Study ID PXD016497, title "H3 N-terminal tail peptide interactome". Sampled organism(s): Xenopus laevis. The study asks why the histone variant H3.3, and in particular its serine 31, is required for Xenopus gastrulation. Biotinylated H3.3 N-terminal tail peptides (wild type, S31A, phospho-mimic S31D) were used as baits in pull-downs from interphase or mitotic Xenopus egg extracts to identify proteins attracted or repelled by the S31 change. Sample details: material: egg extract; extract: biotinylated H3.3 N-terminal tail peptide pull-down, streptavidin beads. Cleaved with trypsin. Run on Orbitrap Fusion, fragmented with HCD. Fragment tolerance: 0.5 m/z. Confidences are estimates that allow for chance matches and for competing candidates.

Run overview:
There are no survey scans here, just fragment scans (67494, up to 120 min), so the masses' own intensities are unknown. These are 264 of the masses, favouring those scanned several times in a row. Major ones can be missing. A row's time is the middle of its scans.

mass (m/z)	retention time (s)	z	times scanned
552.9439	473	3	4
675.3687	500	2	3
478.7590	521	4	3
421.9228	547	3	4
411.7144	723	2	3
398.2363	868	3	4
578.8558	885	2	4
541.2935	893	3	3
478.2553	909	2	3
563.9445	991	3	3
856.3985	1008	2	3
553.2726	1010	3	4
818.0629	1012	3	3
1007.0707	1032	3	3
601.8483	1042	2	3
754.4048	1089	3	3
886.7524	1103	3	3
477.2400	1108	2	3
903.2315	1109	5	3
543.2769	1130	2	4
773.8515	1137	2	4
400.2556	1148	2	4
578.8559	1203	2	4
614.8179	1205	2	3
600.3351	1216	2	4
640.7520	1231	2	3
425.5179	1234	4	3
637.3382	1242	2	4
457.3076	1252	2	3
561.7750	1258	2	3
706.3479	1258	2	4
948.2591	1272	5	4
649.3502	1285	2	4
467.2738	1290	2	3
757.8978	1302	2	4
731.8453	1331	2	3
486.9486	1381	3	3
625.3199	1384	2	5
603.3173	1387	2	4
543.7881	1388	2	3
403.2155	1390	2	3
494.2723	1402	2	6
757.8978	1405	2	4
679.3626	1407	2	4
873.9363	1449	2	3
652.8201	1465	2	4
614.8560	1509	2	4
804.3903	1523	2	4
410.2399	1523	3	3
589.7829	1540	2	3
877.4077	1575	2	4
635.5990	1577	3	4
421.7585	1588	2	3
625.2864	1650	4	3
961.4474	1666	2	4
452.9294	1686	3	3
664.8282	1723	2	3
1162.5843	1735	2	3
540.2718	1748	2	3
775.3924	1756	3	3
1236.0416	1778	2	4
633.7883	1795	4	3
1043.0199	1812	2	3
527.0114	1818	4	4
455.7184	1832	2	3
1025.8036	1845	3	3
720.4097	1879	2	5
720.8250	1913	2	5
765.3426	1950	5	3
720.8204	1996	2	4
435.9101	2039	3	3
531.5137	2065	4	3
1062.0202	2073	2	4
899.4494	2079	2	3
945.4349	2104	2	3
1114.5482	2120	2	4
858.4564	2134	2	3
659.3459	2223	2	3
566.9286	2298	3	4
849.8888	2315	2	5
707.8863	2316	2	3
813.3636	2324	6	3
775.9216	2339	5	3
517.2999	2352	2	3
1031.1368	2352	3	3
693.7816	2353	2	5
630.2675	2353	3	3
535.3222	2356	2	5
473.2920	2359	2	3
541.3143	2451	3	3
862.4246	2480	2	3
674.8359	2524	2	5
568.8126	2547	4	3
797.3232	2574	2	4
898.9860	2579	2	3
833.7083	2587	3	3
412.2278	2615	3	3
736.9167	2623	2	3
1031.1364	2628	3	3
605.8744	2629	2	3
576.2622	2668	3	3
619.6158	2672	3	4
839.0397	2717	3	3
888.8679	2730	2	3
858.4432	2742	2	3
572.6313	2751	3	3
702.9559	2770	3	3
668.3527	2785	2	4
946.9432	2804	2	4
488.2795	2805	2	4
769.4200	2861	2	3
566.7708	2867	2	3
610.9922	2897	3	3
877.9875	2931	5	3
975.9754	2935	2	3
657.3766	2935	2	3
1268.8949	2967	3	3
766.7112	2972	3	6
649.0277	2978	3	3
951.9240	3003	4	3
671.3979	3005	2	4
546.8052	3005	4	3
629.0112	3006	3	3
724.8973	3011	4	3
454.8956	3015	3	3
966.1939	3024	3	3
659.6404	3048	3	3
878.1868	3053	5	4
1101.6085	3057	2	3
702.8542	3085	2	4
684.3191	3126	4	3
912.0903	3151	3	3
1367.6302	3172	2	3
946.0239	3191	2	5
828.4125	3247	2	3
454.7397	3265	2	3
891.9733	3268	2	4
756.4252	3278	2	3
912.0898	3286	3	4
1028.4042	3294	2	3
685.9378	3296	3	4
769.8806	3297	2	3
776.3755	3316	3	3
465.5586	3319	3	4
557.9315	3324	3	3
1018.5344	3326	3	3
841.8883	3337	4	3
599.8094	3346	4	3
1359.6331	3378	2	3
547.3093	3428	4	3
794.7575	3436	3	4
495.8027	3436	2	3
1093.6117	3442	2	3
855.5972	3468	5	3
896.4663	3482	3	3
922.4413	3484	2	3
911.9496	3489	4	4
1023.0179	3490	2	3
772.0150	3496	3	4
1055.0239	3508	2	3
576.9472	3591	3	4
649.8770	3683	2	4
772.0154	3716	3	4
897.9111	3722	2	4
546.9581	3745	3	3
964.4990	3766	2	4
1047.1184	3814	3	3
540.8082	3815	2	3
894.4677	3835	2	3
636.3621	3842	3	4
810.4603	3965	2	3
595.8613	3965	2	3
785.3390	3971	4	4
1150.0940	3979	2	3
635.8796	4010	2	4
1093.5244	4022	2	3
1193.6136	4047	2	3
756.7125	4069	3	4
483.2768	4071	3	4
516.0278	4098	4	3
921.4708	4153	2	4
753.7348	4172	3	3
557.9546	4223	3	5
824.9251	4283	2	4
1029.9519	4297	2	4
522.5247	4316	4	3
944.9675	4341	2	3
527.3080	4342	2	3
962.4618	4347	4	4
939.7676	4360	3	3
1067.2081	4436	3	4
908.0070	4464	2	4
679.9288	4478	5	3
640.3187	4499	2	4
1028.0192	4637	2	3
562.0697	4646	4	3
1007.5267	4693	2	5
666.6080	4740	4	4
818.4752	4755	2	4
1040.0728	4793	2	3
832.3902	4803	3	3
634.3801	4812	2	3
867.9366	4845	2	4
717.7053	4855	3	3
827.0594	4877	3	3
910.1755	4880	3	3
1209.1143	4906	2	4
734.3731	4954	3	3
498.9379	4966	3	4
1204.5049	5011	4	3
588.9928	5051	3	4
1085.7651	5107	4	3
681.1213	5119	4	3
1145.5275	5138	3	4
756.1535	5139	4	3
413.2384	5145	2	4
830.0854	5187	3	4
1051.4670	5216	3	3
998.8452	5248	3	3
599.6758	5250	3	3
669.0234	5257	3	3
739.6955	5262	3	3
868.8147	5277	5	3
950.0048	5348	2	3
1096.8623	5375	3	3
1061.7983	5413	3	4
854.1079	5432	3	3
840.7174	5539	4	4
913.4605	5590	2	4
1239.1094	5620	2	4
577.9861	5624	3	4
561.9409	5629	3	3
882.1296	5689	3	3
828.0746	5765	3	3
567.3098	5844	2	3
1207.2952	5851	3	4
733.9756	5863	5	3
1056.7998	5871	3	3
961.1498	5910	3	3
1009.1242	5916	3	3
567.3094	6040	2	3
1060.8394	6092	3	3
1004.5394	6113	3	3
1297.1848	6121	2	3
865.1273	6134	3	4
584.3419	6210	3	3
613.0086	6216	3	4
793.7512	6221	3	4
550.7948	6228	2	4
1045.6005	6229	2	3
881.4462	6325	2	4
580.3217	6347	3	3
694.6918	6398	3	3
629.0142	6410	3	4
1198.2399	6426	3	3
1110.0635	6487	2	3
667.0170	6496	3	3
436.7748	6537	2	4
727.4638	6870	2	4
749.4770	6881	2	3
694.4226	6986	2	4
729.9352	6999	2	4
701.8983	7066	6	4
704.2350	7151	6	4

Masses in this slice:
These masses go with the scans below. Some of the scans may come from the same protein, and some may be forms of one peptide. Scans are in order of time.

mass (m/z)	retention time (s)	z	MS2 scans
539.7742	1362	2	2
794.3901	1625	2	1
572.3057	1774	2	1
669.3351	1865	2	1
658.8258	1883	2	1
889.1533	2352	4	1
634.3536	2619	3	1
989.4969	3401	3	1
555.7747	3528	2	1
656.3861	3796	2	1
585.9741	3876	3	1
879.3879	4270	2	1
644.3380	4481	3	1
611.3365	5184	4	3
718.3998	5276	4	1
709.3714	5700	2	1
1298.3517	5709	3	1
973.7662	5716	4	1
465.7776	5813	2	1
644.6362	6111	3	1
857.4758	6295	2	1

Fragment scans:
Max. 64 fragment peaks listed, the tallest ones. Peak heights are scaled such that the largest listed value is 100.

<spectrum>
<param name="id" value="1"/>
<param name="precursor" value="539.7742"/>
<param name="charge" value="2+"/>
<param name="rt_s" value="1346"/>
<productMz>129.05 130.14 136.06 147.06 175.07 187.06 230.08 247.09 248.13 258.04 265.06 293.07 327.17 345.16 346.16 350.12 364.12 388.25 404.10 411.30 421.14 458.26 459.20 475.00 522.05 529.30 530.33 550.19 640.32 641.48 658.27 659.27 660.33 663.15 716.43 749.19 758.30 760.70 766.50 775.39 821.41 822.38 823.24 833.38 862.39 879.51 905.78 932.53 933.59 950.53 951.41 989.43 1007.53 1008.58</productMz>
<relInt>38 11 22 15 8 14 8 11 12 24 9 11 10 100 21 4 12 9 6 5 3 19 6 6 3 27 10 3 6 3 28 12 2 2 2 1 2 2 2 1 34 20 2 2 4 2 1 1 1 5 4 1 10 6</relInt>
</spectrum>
Match: AGEYEALPTK
Posterior probability: 0.99
Explained peaks: b2+ = 129.05, imm Y = 136.06, y1+ = 147.06, y2+ = 248.13, b3+ = 258.04, y5++ = 265.06, y3-H2O+ = 327.17, y3+ = 345.16, b4-NH3+ = 404.10, y7++ = 411.30, b4+ = 421.14, y4+ = 458.26, y4+ M+1 = 459.20, y5+ = 529.30, y5+ M+1 = 530.33, b5+ = 550.19, y6-H2O+ = 640.32, y6-H2O+ M+1 = 641.48, y6+ = 658.27, y6+ M+1 = 659.27, b7-H2O+ = 716.43, y7+ = 821.41, y7+ M+1 = 822.38, y8+ = 950.53, y8+ M+1 = 951.41, y9-H2O+ = 989.43, y9+ = 1007.53, y9+ M+1 = 1008.58

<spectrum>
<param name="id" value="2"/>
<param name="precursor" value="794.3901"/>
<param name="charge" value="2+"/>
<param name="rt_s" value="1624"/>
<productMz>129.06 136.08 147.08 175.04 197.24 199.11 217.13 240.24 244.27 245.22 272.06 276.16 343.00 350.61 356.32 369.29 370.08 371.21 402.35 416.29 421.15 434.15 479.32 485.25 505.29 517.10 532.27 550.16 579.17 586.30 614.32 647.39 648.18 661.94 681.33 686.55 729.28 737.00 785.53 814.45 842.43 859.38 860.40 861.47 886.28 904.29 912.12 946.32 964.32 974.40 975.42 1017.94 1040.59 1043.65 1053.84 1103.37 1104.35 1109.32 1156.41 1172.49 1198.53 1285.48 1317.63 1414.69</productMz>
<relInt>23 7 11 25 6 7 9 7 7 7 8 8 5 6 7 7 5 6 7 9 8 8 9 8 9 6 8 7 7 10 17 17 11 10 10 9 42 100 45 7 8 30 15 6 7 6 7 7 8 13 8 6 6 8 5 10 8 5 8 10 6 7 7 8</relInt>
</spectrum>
Match: DRNVEDLSGGELQR
Posterior probability: 0.99
Explained peaks: y1+ = 175.04, a2+ = 244.27, b2+ = 272.06, b3-NH3+ = 369.29, y3+ = 416.29, b4+ = 485.25, a5+ = 586.30, b5+ = 614.32, b6+ = 729.28, y13++ = 737.00, precursor-H2O++ = 785.53, a7+ = 814.45, b7+ = 842.43, y8+ = 859.38, y8+ M+1 = 860.40, y9+ = 974.40, y9+ M+1 = 975.42, b10+ = 1043.65, y10+ = 1103.37, y10+ M+1 = 1104.35, b11+ = 1172.49, b12+ = 1285.48

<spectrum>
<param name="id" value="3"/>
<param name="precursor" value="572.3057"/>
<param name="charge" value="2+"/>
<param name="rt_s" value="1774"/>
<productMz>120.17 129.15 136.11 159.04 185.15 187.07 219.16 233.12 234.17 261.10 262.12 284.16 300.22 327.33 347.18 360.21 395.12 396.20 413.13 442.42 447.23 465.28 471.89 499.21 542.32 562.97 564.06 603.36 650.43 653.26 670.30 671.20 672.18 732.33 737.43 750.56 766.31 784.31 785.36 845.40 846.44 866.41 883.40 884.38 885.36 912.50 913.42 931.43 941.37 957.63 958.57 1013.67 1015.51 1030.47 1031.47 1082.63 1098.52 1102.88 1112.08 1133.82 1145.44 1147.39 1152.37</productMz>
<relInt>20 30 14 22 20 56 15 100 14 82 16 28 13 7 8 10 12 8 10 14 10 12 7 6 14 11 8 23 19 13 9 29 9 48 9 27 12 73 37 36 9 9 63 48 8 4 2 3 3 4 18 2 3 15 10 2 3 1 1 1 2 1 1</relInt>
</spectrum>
Match: LFVLEEEHK
Posterior probability: 0.99
Explained peaks: imm F = 120.17, y1-H2O+ = 129.15, a2+ = 233.12, b2+ = 261.10, y2+ = 284.16, y5-H2O++ = 327.33, b3+ = 360.21, y3-H2O+ = 395.12, y3+ = 413.13, y7++ = 442.42, b8++ = 499.21, y4+ = 542.32, y5-H2O+ = 653.26, y5+ = 671.20, y5+ M+1 = 672.18, y6-H2O+ = 766.31, y6+ = 784.31, y6+ M+1 = 785.36, y7-NH3+ = 866.41, y7+ = 883.40, y8+ = 1030.47, y8+ M+1 = 1031.47

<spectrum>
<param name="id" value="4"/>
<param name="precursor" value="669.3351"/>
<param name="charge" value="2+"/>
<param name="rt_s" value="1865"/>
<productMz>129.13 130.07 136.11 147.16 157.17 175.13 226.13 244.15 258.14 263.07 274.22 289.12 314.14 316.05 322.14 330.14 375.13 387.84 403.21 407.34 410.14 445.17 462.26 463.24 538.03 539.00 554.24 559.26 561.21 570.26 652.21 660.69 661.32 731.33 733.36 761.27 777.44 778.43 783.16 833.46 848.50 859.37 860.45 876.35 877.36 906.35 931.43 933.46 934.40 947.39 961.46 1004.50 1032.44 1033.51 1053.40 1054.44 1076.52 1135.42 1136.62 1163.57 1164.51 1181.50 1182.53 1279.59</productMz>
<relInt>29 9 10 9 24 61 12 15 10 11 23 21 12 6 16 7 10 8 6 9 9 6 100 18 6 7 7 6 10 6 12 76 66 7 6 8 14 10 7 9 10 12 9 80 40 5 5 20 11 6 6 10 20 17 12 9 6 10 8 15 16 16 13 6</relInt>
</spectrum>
Match: RQFESLDGVMR
Posterior probability: 0.99
Explained peaks: a1+ = 129.13, y1-H2O+ = 157.17, y1+ = 175.13, y2-NH3+ or y5++ = 289.12, y4+ = 462.26, y4+ M+1 = 463.24, y5-H2O+ = 559.26, b4+ = 561.21, precursor-H2O++ = 660.69, precursor-NH3++ = 661.32, a6+ = 733.36, b6+ = 761.27, y7+ = 777.44, b7-NH3+ = 859.37, b7+ = 876.35, b7+ M+1 = 877.36, y8+ = 906.35, b8+ = 933.46, b8+ M+1 = 934.40, a9+ = 1004.50, b9+ = 1032.44, y9+ = 1053.40, y9+ M+1 = 1054.44, b10+ = 1163.57, y10-NH3+ = 1164.51, y10+ = 1181.50, y10+ M+1 = 1182.53

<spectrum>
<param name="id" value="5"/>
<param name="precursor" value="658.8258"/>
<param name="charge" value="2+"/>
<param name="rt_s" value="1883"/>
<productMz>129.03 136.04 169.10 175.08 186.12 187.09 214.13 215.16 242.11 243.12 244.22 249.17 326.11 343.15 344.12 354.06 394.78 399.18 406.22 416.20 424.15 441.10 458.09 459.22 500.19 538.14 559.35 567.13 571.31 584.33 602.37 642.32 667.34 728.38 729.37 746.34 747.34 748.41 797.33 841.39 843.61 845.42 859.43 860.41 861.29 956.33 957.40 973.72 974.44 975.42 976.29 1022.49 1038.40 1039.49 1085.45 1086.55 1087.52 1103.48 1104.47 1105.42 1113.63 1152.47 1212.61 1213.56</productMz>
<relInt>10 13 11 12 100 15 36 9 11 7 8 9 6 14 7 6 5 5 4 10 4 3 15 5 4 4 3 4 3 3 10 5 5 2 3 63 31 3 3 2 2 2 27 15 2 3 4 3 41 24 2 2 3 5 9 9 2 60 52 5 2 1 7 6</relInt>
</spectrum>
Relative to scan 2, this peptide measures about 271.13 Da lighter. Recurring here: that scan's y1+, y3+, y8+, y9+ and y10+. Moved by the same mass: scan 2's b4+ to 214.13 (b2+ here), b5+ to 343.15 (b3+ here), b6+ to 458.09 (b4+ here), b7+ to 571.31 (b5+ here).
Match: NVEDLSGGELQR
Posterior probability: 0.99
Explained peaks: y1+ = 175.08, a2+ = 186.12, b2+ = 214.13, b3-NH3+ = 326.11, b3+ = 343.15, y3-NH3+ = 399.18, y3+ = 416.20, b4-NH3+ = 441.10, b4+ = 458.09, b4+ M+1 = 459.22, b5+ = 571.31, y5-H2O+ = 584.33, y5+ = 602.37, y6-NH3+ = 642.32, y7-H2O+ = 728.38, y7-NH3+ = 729.37, y7+ = 746.34, y7+ M+1 = 747.34, y8-H2O+ = 841.39, y8+ = 859.43, y8+ M+1 = 860.41, y9-NH3+ = 957.40, y9+ = 974.44, y9+ M+1 = 975.42, y10-H2O+ = 1085.45, y10+ = 1103.48, y10+ M+1 = 1104.47

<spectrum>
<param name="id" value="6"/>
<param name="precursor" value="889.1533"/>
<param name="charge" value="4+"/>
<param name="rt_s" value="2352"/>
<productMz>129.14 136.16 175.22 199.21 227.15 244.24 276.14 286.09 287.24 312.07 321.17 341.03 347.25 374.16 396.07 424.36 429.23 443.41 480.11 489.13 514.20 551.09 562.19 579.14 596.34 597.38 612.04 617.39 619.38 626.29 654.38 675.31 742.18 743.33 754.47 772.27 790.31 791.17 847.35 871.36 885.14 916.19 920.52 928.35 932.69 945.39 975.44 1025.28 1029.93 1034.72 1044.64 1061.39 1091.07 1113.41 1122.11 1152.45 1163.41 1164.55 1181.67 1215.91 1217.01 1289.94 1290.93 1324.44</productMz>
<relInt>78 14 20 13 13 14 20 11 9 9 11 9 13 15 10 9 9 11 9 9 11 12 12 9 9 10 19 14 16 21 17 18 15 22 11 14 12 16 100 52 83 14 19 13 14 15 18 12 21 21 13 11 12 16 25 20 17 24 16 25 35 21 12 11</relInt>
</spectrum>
Match: ERPGLGAESSEHGTGGNVMSNYEAFKPSGGAMGDR with an M+1 precursor
Posterior probability: 0.85
Explained peaks: imm Y = 136.16, y1+ = 175.22, b2+ = 286.09, y3+ = 347.25, y9++ = 424.36, y12++ = 597.38, b13++ = 654.38, y14++ or y22-H2O+++ = 743.33, y9+ = 847.35, y10+ = 975.44, b21++ = 1034.72, y20++ = 1044.64, b11+ = 1113.41, y23++ = 1152.45, b24++ = 1215.91, b25++ = 1289.94

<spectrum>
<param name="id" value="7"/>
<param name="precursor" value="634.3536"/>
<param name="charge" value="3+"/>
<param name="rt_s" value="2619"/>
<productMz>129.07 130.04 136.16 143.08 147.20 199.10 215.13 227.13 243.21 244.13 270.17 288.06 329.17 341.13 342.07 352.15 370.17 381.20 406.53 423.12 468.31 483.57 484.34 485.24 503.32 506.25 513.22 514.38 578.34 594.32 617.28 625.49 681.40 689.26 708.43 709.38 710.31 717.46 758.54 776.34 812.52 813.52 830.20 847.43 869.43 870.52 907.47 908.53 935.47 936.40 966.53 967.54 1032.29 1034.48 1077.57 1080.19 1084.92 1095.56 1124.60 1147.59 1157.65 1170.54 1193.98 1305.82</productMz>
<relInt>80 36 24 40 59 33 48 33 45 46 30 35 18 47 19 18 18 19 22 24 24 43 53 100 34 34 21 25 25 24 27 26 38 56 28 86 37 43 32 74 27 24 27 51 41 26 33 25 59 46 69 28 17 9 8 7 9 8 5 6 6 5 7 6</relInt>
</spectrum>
Match: LENRPVPEPGPNEVLLK
Posterior probability: 0.95
Explained peaks: y1-H2O+ = 129.07, y1+ = 147.20, a2+ = 215.13, b2+ = 243.21, a3+ = 329.17, b8++ = 468.31, y9++ = 483.57, b4+ = 513.22, b6+ = 709.38, b6+ M+1 = 710.31, y7+ = 812.52, y15++ = 830.20, y8+ = 869.43, y8+ M+1 = 870.52, b8+ = 935.47, y9+ = 966.53, y9+ M+1 = 967.54, y10-H2O+ = 1077.57, y10+ = 1095.56

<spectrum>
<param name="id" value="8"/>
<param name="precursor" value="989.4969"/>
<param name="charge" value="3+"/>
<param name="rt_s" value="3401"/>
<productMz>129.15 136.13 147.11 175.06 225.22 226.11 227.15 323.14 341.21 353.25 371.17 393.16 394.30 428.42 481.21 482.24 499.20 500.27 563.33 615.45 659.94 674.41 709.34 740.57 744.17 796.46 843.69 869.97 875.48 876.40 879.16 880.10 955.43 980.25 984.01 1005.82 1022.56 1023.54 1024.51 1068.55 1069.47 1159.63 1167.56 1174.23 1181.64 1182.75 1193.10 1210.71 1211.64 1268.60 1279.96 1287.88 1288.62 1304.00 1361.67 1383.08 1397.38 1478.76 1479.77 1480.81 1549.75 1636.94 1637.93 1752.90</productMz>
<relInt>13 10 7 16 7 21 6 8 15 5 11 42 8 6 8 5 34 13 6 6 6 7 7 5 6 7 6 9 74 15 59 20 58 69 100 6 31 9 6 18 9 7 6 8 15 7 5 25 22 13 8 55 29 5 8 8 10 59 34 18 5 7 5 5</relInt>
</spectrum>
Match: no reliable match

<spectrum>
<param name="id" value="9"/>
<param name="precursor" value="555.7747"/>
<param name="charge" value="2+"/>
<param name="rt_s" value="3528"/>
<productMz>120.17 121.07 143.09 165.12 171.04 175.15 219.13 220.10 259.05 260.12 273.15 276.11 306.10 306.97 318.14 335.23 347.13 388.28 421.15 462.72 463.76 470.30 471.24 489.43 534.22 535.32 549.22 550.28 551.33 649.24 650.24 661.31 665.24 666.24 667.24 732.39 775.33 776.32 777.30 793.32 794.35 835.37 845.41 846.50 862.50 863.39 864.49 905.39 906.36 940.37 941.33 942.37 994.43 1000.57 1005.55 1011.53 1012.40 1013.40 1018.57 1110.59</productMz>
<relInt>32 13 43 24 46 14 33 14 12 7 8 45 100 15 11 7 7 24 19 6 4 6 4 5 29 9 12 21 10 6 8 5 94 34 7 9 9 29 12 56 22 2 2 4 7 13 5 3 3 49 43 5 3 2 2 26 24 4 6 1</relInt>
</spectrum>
Match: VAFQMIDMR
Posterior probability: 0.99
Explained peaks: imm F = 120.17, a2+ = 143.09, b2+ = 171.04, y1+ = 175.15, y2+ = 306.10, b3+ = 318.14, y6-H2O++ = 388.28, y3+ = 421.15, y4+ = 534.22, y4+ M+1 = 535.32, a5+ = 549.22, y5+ = 665.24, y5+ M+1 = 666.24, y6-H2O+ = 775.33, y6-NH3+ = 776.32, y6-NH3+ M+1 = 777.30, y6+ = 793.32, y6+ M+1 = 794.35, y7+ = 940.37, y8-NH3+ = 994.43, y8+ = 1011.53

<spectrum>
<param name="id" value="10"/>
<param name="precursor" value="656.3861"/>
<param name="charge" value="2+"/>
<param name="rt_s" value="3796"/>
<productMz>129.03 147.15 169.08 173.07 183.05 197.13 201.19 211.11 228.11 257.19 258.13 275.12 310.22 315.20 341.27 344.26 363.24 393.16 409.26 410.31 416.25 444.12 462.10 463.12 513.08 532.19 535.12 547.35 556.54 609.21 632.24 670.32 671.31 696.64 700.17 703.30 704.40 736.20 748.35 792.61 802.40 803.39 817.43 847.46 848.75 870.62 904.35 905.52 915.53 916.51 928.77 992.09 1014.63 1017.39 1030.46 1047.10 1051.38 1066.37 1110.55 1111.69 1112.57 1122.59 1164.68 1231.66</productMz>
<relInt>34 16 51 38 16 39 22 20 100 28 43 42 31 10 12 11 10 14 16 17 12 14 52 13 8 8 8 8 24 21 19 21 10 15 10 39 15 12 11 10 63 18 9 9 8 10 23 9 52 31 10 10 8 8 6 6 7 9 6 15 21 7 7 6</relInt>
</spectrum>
Match: SIPVLVATDVAAR
Posterior probability: 0.99
Explained peaks: a2+ = 173.07, b2-H2O+ = 183.05, b2+ = 201.19, y2-H2O+ = 228.11, y4+ = 416.25, y5-H2O+ = 513.08, y11-H2O++ = 547.35, y11++ = 556.54, b6+ = 609.21, y6+ = 632.24, y7+ = 703.30, y7+ M+1 = 704.40, y8+ = 802.40, y8+ M+1 = 803.39, y9+ = 915.53, y9+ M+1 = 916.51, y10+ = 1014.63, y11+ = 1111.69

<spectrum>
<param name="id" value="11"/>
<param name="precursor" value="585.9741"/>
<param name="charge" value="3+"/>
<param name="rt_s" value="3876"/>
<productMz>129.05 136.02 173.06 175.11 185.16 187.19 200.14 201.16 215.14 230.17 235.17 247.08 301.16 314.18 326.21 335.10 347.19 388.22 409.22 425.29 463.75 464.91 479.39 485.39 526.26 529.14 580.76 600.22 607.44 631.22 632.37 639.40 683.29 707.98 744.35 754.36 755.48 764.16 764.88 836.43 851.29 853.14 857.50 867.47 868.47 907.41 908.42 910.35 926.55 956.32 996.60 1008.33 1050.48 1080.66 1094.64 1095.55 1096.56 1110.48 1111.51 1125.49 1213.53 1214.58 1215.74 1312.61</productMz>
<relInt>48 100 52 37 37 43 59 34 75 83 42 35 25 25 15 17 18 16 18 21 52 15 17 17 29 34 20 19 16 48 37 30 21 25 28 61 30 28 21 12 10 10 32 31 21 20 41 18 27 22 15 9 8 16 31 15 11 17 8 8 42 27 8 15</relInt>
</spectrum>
Match: TQITVCDQLDLTHLR
Posterior probability: 0.99
Explained peaks: y1+ = 175.11, b2+ = 230.17, b3-NH3+ = 326.21, y3+ = 425.29, y4+ = 526.26, y10++ = 607.44, y5+ = 639.40, y6+ = 754.36, y6+ M+1 = 755.48, y13++ = 764.16, y7+ = 867.47, y7+ M+1 = 868.47, y9+ = 1110.48, y9+ M+1 = 1111.51, y10+ = 1213.53, y10+ M+1 = 1214.58, y11+ = 1312.61

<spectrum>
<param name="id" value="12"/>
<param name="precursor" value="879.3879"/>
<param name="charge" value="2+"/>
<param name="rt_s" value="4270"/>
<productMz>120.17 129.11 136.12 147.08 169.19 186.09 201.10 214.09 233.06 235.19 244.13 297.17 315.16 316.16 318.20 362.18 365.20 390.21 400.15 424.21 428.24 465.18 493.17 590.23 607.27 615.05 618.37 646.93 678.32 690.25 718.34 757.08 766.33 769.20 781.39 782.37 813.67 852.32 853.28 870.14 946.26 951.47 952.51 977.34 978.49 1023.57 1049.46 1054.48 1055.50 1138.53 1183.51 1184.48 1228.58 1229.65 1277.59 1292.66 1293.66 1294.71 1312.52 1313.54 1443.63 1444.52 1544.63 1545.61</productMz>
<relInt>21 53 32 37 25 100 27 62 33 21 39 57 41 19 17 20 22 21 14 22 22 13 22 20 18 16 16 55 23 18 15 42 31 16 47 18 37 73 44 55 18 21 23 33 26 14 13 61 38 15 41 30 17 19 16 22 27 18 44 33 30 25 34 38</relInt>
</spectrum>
Match: NVTMEECVACANQFAK
Posterior probability: 0.99
Explained peaks: imm F = 120.17, y1-H2O+ = 129.11, y1+ = 147.08, a2+ = 186.09, y2-NH3+ = 201.10, b2+ = 214.09, b3-H2O+ = 297.17, b3+ = 315.16, y3+ = 365.20, b4-H2O+ = 428.24, y4+ = 493.17, y5-NH3+ = 590.23, y5+ = 607.27, y6+ = 678.32, y7+ = 781.39, y7+ M+1 = 782.37, y8+ = 852.32, y8+ M+1 = 853.28, precursor-H2O++ = 870.14, y9+ = 951.47, b9+ = 977.34, b9+ M+1 = 978.49, y10+ = 1054.48, y10+ M+1 = 1055.50, y11+ = 1183.51, y11+ M+1 = 1184.48, y12+ = 1312.52, y12+ M+1 = 1313.54, y13+ = 1443.63, y13+ M+1 = 1444.52, y14+ = 1544.63, y14+ M+1 = 1545.61

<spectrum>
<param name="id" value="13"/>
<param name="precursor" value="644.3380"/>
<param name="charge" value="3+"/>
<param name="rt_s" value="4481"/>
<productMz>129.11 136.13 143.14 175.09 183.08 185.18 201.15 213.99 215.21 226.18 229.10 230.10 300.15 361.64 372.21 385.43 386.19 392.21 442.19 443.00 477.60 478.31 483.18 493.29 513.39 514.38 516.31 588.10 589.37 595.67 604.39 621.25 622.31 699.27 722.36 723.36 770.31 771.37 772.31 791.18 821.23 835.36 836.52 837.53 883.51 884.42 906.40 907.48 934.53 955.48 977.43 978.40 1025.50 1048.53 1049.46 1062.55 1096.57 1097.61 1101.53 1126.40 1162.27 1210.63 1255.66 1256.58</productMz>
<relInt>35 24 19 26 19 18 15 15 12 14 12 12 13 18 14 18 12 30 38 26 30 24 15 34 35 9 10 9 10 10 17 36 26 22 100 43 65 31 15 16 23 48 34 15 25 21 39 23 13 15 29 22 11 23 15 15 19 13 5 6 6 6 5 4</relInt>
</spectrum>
Match: NKEVIDALAAAITQTGGCR
Posterior probability: 0.99
Explained peaks: y1+ = 175.09, b2-NH3+ = 226.18, y7++ = 361.64, b3+ = 372.21, y4+ = 392.21, b8++ = 442.19, b9++ = 477.60, y5+ = 493.29, b10++ = 513.39, y6+ = 621.25, b6+ = 699.27, y7+ = 722.36, y7+ M+1 = 723.36, b7+ or b15++ = 770.31, y8+ = 835.36, b8+ = 883.51, y9+ = 906.40, y9+ M+1 = 907.48, y10+ = 977.43, y10+ M+1 = 978.40, b10+ = 1025.50, y11+ = 1048.53, y11+ M+1 = 1049.46, b11+ = 1096.57, b11+ M+1 = 1097.61

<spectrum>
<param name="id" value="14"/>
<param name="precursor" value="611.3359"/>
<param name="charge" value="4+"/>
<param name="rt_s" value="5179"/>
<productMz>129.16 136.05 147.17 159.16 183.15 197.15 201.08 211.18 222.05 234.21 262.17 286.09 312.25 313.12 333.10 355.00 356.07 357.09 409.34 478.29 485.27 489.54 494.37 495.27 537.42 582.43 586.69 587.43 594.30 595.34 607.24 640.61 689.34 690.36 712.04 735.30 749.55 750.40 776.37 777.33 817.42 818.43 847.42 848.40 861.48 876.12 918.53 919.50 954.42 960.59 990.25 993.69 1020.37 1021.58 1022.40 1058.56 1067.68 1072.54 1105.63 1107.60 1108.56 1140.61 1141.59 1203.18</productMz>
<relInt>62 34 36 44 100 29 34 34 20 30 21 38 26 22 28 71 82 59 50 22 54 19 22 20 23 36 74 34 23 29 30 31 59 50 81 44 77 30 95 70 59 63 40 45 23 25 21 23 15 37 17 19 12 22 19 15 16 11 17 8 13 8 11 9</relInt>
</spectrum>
Match: VPLTLAEHINTLWHPLLEMSK
Posterior probability: 0.99
Explained peaks: y1-H2O+ = 129.16, y1+ = 147.17, imm W = 159.16, y3++ = 183.15, b2+ = 197.15, y2+ = 234.21, y7++ = 409.34, y4+ = 494.37, b6+ or b11++ = 595.34, y5+ = 607.24, y16+++ = 640.61, y18+++ = 712.04, y12++ = 735.30, y19+++ = 749.55, y7+ = 817.42, b8+ = 861.48, b16++ = 918.53, y8+ = 954.42, y9+ = 1140.61

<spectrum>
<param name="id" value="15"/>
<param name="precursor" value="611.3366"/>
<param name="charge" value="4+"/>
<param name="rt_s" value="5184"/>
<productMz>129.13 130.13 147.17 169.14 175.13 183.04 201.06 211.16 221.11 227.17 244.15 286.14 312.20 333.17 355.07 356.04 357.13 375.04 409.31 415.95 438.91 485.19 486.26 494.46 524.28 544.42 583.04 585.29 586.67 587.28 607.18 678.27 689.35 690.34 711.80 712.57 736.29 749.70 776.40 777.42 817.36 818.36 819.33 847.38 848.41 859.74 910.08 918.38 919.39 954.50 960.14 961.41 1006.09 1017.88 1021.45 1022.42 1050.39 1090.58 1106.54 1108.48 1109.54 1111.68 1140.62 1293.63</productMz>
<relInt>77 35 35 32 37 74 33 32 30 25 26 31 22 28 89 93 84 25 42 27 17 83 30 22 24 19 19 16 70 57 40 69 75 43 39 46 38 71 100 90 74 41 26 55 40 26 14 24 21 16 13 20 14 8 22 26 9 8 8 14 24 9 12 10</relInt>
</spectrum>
Same precursor as scan 14 and at about the same time. Recurring here: that scan's y3++, y5+, y7+, y7++, y8+, y9+, y18+++ and y19+++.
Match: VPLTLAEHINTLWHPLLEMSK
Posterior probability: 0.99
Explained peaks: y1-H2O+ = 129.13, y1+ = 147.17, a2+ = 169.14, y3++ = 183.04, y7++ = 409.31, b5+ = 524.28, y5+ = 607.18, y11++ or y17+++ = 678.27, y18+++ = 711.80, y19+++ = 749.70, y7+ = 817.36, y7+ M+1 = 818.36, y14++ = 859.74, b16++ = 918.38, y8+ = 954.50, y16++ = 960.14, y9+ = 1140.62

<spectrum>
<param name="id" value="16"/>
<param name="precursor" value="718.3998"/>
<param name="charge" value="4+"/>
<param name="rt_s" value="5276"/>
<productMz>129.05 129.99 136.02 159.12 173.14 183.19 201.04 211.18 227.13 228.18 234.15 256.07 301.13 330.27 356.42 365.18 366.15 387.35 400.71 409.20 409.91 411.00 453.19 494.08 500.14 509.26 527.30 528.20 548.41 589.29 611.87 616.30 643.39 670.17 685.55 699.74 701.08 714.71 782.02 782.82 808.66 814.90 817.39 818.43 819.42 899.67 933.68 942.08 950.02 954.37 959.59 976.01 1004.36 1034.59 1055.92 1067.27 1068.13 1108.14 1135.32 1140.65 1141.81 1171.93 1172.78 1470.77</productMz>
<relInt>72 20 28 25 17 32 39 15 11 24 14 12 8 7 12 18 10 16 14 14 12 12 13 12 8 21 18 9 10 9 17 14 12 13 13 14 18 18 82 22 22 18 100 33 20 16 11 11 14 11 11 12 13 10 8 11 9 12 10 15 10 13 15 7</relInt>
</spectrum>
Match: EAVKVPLTLAEHINTLWHPLLEMSK with an M+1 precursor
Posterior probability: 0.99
Explained peaks: y1-H2O+ = 129.05, imm W = 159.12, a2+ = 173.14, y3++ = 183.19, b2+ = 201.04, y2+ = 234.15, y3+ = 365.18, y7++ = 409.20, y4+ = 494.08, b5-H2O+ = 509.26, b5+ = 527.30, y5-H2O+ = 589.29, y20+++ = 782.02, y21+++ = 814.90, y7+ = 817.39, y7+ M+1 = 818.43, b17-NH3++ or b17-H2O++ = 950.02, y8+ = 954.37, y18++ = 1067.27, y9+ = 1140.65, y9+ M+1 = 1141.81

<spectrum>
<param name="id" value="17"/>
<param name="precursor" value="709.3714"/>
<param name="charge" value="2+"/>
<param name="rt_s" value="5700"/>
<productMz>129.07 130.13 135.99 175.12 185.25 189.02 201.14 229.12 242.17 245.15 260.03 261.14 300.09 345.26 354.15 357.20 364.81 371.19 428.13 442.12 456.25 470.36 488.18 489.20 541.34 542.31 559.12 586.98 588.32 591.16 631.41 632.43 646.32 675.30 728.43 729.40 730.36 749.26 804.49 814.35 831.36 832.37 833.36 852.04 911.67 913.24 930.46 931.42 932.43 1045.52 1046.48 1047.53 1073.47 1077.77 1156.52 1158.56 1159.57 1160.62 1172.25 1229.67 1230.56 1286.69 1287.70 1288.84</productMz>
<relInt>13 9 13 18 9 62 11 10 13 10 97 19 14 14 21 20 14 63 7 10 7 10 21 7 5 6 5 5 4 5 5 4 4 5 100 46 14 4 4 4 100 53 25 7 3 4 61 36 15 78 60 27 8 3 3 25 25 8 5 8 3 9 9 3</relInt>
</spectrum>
Match: MGALDVCPFIPVR
Posterior probability: 0.99
Explained peaks: y1+ = 175.12, b2+ = 189.02, b3-H2O+ = 242.17, b3+ = 260.03, y3-NH3+ = 354.15, y6++ = 364.81, y3+ = 371.19, b5+ = 488.18, b5+ M+1 = 489.20, y5+ = 631.41, y6+ = 728.43, y6+ M+1 = 729.40, y7-NH3+ = 814.35, y7+ = 831.36, y7+ M+1 = 832.37, y8+ = 930.46, y8+ M+1 = 931.42, y9+ = 1045.52, y9+ M+1 = 1046.48, y10+ = 1158.56, y11+ = 1229.67, y11+ M+1 = 1230.56, y12+ = 1286.69, y12+ M+1 = 1287.70

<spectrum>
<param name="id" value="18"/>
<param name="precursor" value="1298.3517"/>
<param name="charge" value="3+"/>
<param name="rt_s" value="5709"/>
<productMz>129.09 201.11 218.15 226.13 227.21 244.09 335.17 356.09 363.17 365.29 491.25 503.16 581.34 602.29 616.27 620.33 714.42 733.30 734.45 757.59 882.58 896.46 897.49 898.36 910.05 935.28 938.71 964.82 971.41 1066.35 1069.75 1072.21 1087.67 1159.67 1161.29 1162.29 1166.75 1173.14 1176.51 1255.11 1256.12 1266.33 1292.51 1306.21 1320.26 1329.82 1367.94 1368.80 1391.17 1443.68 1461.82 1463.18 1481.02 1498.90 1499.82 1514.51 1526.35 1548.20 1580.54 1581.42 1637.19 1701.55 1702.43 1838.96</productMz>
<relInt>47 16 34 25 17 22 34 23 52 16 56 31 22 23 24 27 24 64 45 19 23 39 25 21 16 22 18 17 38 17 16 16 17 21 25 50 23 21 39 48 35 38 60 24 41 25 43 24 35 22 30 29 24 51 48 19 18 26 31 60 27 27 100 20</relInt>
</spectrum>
Match: AGPHKEIYPYVIQELRPTLDELGISTPEELGLDKA with an M+1 precursor
Posterior probability: 0.98
Explained peaks: b2+ = 129.09, y2-NH3+ = 201.11, y2+ = 218.15, b3+ = 226.13, a4+ = 335.17, b4+ = 363.17, b5+ = 491.25, y5+ = 503.16, b6-H2O+ = 602.29, y6+ = 616.27, b6+ = 620.33, b7+ = 733.30, b8+ = 896.46, b8+ M+1 = 897.49, y9+ = 971.41, y11+ = 1159.67, b20++ = 1161.29, y13+ = 1329.82, y27++ = 1498.90, y28++ = 1580.54, y29++ = 1637.19, y30++ = 1701.55

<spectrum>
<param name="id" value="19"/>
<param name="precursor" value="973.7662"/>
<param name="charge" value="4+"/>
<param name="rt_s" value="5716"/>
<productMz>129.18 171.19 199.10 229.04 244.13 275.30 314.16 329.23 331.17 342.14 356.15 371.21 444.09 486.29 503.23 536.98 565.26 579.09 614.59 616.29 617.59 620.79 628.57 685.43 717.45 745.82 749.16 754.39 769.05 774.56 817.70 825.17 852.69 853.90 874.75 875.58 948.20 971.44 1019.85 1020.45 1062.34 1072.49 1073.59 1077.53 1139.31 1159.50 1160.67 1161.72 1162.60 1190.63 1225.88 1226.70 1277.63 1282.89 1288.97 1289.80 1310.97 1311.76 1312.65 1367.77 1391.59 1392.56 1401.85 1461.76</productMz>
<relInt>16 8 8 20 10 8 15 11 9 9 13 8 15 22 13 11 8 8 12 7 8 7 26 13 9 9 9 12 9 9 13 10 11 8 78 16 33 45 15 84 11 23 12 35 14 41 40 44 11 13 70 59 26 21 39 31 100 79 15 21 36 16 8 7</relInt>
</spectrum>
Match: AGPHKEIYPYVIQELRPTLDELGISTPEELGLDKA
Posterior probability: 0.98
Explained peaks: y9++ or y5-NH3+ = 486.29, y5+ = 503.23, y10++ = 536.98, b10++ = 579.09, y6+ = 616.29, b11++ = 628.57, b13++ = 749.16, b20+++ = 774.56, b21+++ = 817.70, b16++ = 948.20, y9+ = 971.44, y10+ = 1072.49, y10+ M+1 = 1073.59, y20++ = 1077.53, y11+ = 1159.50, b21++ or b33+++ = 1225.88, b23++ = 1310.97, b25-H2O++ = 1401.85, b26++ = 1461.76

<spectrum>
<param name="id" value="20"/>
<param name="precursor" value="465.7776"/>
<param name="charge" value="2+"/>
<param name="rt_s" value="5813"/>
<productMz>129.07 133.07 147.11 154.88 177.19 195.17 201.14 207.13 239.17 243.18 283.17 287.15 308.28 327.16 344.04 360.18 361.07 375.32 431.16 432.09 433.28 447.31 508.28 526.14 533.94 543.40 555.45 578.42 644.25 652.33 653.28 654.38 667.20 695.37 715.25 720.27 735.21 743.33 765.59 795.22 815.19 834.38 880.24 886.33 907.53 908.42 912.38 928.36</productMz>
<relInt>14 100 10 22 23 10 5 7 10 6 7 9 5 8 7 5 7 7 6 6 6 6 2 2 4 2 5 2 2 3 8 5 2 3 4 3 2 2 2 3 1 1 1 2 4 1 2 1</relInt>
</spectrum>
Match: KSQRAVNK
Posterior probability: 0.75
Explained peaks: y1-H2O+ = 129.07, y1+ = 147.11, y2-H2O+ = 243.18, b3-NH3+ = 327.16, b3+ = 344.04, y3+ = 360.18, y4+ = 431.16, b6-H2O+ = 652.33, b6-NH3+ = 653.28, y6+ = 715.25

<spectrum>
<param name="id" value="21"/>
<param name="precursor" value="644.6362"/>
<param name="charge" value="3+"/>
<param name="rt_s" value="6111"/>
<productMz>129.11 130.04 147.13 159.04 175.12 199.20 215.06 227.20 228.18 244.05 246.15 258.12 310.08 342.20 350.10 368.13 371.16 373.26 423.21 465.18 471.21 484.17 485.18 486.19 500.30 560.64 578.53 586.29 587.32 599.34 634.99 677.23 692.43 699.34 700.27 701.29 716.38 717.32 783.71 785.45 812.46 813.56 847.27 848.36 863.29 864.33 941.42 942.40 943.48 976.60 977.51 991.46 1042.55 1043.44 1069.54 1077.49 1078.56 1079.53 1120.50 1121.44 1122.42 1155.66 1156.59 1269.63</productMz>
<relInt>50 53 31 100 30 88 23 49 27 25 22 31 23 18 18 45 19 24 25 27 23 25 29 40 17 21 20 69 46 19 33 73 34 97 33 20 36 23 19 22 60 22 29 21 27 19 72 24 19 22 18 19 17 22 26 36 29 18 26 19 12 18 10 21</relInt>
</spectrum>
Match: HDDPPDWQEILTYFR
Posterior probability: 0.99
Explained peaks: imm W = 159.04, y1+ = 175.12, b3-H2O+ = 350.10, b3+ = 368.13, b7-H2O++ = 423.21, b4+ = 465.18, y7++ = 471.21, y3+ = 485.18, b9++ = 560.64, y4+ = 586.29, b6+ = 677.23, y5+ = 699.34, y5+ M+1 = 700.27, y6+ = 812.46, y6+ M+1 = 813.56, b7+ = 863.29, b7+ M+1 = 864.33, y7+ = 941.42, y7+ M+1 = 942.40, b8+ = 991.46, y8+ = 1069.54, b9+ = 1120.50, b9+ M+1 = 1121.44

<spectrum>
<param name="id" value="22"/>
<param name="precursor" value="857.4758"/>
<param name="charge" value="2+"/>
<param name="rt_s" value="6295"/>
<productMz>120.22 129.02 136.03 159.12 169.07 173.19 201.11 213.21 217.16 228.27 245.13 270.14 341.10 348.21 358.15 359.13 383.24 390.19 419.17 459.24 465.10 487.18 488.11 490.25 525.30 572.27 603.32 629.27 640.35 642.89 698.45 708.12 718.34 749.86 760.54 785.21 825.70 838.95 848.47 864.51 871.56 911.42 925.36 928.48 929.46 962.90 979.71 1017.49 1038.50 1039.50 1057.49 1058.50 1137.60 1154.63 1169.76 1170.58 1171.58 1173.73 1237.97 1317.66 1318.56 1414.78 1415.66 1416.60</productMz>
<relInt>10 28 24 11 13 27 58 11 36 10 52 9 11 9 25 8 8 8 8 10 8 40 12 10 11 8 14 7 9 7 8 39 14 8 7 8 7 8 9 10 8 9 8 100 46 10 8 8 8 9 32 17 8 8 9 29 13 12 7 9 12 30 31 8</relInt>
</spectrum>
Match: SLVPFLEPLDLAANSK
Posterior probability: 0.99
Explained peaks: y1-H2O+ = 129.02, a2+ = 173.19, b2+ = 201.11, y3+ = 348.21, y4+ = 419.17, y5+ = 490.25, y6+ = 603.32, a6+ = 629.27, b6-NH3+ = 640.35, y13++ = 708.12, y7+ = 718.34, precursor-H2O++ = 848.47, y9-NH3+ = 911.42, y9+ = 928.48, y9+ M+1 = 929.46, y10-H2O+ = 1039.50, y10+ = 1057.49, y10+ M+1 = 1058.50, y11+ = 1170.58, y11+ M+1 = 1171.58, y12+ = 1317.66, y13+ = 1414.78, y13+ M+1 = 1415.66

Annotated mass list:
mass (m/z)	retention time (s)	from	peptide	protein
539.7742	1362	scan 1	AGEYEALPTK	Formimidoyltransferase-cyclodeaminase (A0A974BZQ9)
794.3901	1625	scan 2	DRNVEDLSGGELQR	abce1.S
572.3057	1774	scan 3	LFVLEEEHK	Formimidoyltransferase-cyclodeaminase (A0A974BZQ9)
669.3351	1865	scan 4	RQFESLDGVMR	Formimidoyltransferase-cyclodeaminase (A0A974BZQ9)
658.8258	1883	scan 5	NVEDLSGGELQR	abce1.S
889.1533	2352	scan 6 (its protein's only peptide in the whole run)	ERPGLGAESSEHGTGGNVMSNYEAFKPSGGAMGDR with an M+1 precursor	ddx42 (rests on one peptide)
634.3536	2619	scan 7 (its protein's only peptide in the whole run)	LENRPVPEPGPNEVLLK	sord.L (rests on one peptide)
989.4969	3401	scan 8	unknown	-
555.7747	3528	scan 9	VAFQMIDMR	Formimidoyltransferase-cyclodeaminase (A0A974BZQ9)
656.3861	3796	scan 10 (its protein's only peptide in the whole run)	SIPVLVATDVAAR	ddx42 (rests on one peptide)
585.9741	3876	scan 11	TQITVCDQLDLTHLR	abce1.S
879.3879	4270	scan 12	NVTMEECVACANQFAK	Formimidoyltransferase-cyclodeaminase (A0A974BZQ9)
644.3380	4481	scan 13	NKEVIDALAAAITQTGGCR	Formimidoyltransferase-cyclodeaminase (A0A974BZQ9)
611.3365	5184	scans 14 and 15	VPLTLAEHINTLWHPLLEMSK	Formimidoyltransferase-cyclodeaminase (A0A974BZQ9)
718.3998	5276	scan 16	EAVKVPLTLAEHINTLWHPLLEMSK with an M+1 precursor	Formimidoyltransferase-cyclodeaminase (A0A974BZQ9)
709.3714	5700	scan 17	MGALDVCPFIPVR	Formimidoyltransferase-cyclodeaminase (A0A974BZQ9)
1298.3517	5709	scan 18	AGPHKEIYPYVIQELRPTLDELGISTPEELGLDKA with an M+1 precursor	Cytochrome c oxidase subunit 5A, mitochondrial (A0A974DED0)
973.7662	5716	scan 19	AGPHKEIYPYVIQELRPTLDELGISTPEELGLDKA	Cytochrome c oxidase subunit 5A, mitochondrial (A0A974DED0)
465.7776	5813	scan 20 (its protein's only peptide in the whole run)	KSQRAVNK (uncertain)	Uncharacterized protein (A0A974CPR0), if the peptide is right (rests on one peptide)
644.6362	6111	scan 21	HDDPPDWQEILTYFR	a variant or close relative of abce1.S
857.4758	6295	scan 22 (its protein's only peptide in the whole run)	SLVPFLEPLDLAANSK	mdm4 (rests on one peptide)

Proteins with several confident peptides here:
- Scans 1, 3, 4, 9, 12, 13, 14, 15, 16 and 17: 9 peptides of Formimidoyltransferase-cyclodeaminase (XELAEV_18044802mg, A0A974BZQ9). These scans cover residues 16-34, 68-76, 85-113, 143-152, 291-299, 382-392 and 446-470 of its 551 residues.
- Scans 2, 5, 11 and 21: 4 peptides of ATP-binding cassette sub-family E member 1 (abce1.S, Q7ZWZ3) or of its close relatives.
- Scans 6 and 10: 2 peptides of ATP-dependent RNA helicase DDX42 (ddx42, Q7ZY47). These scans cover residues 545-557 and 659-693 of its 947 residues.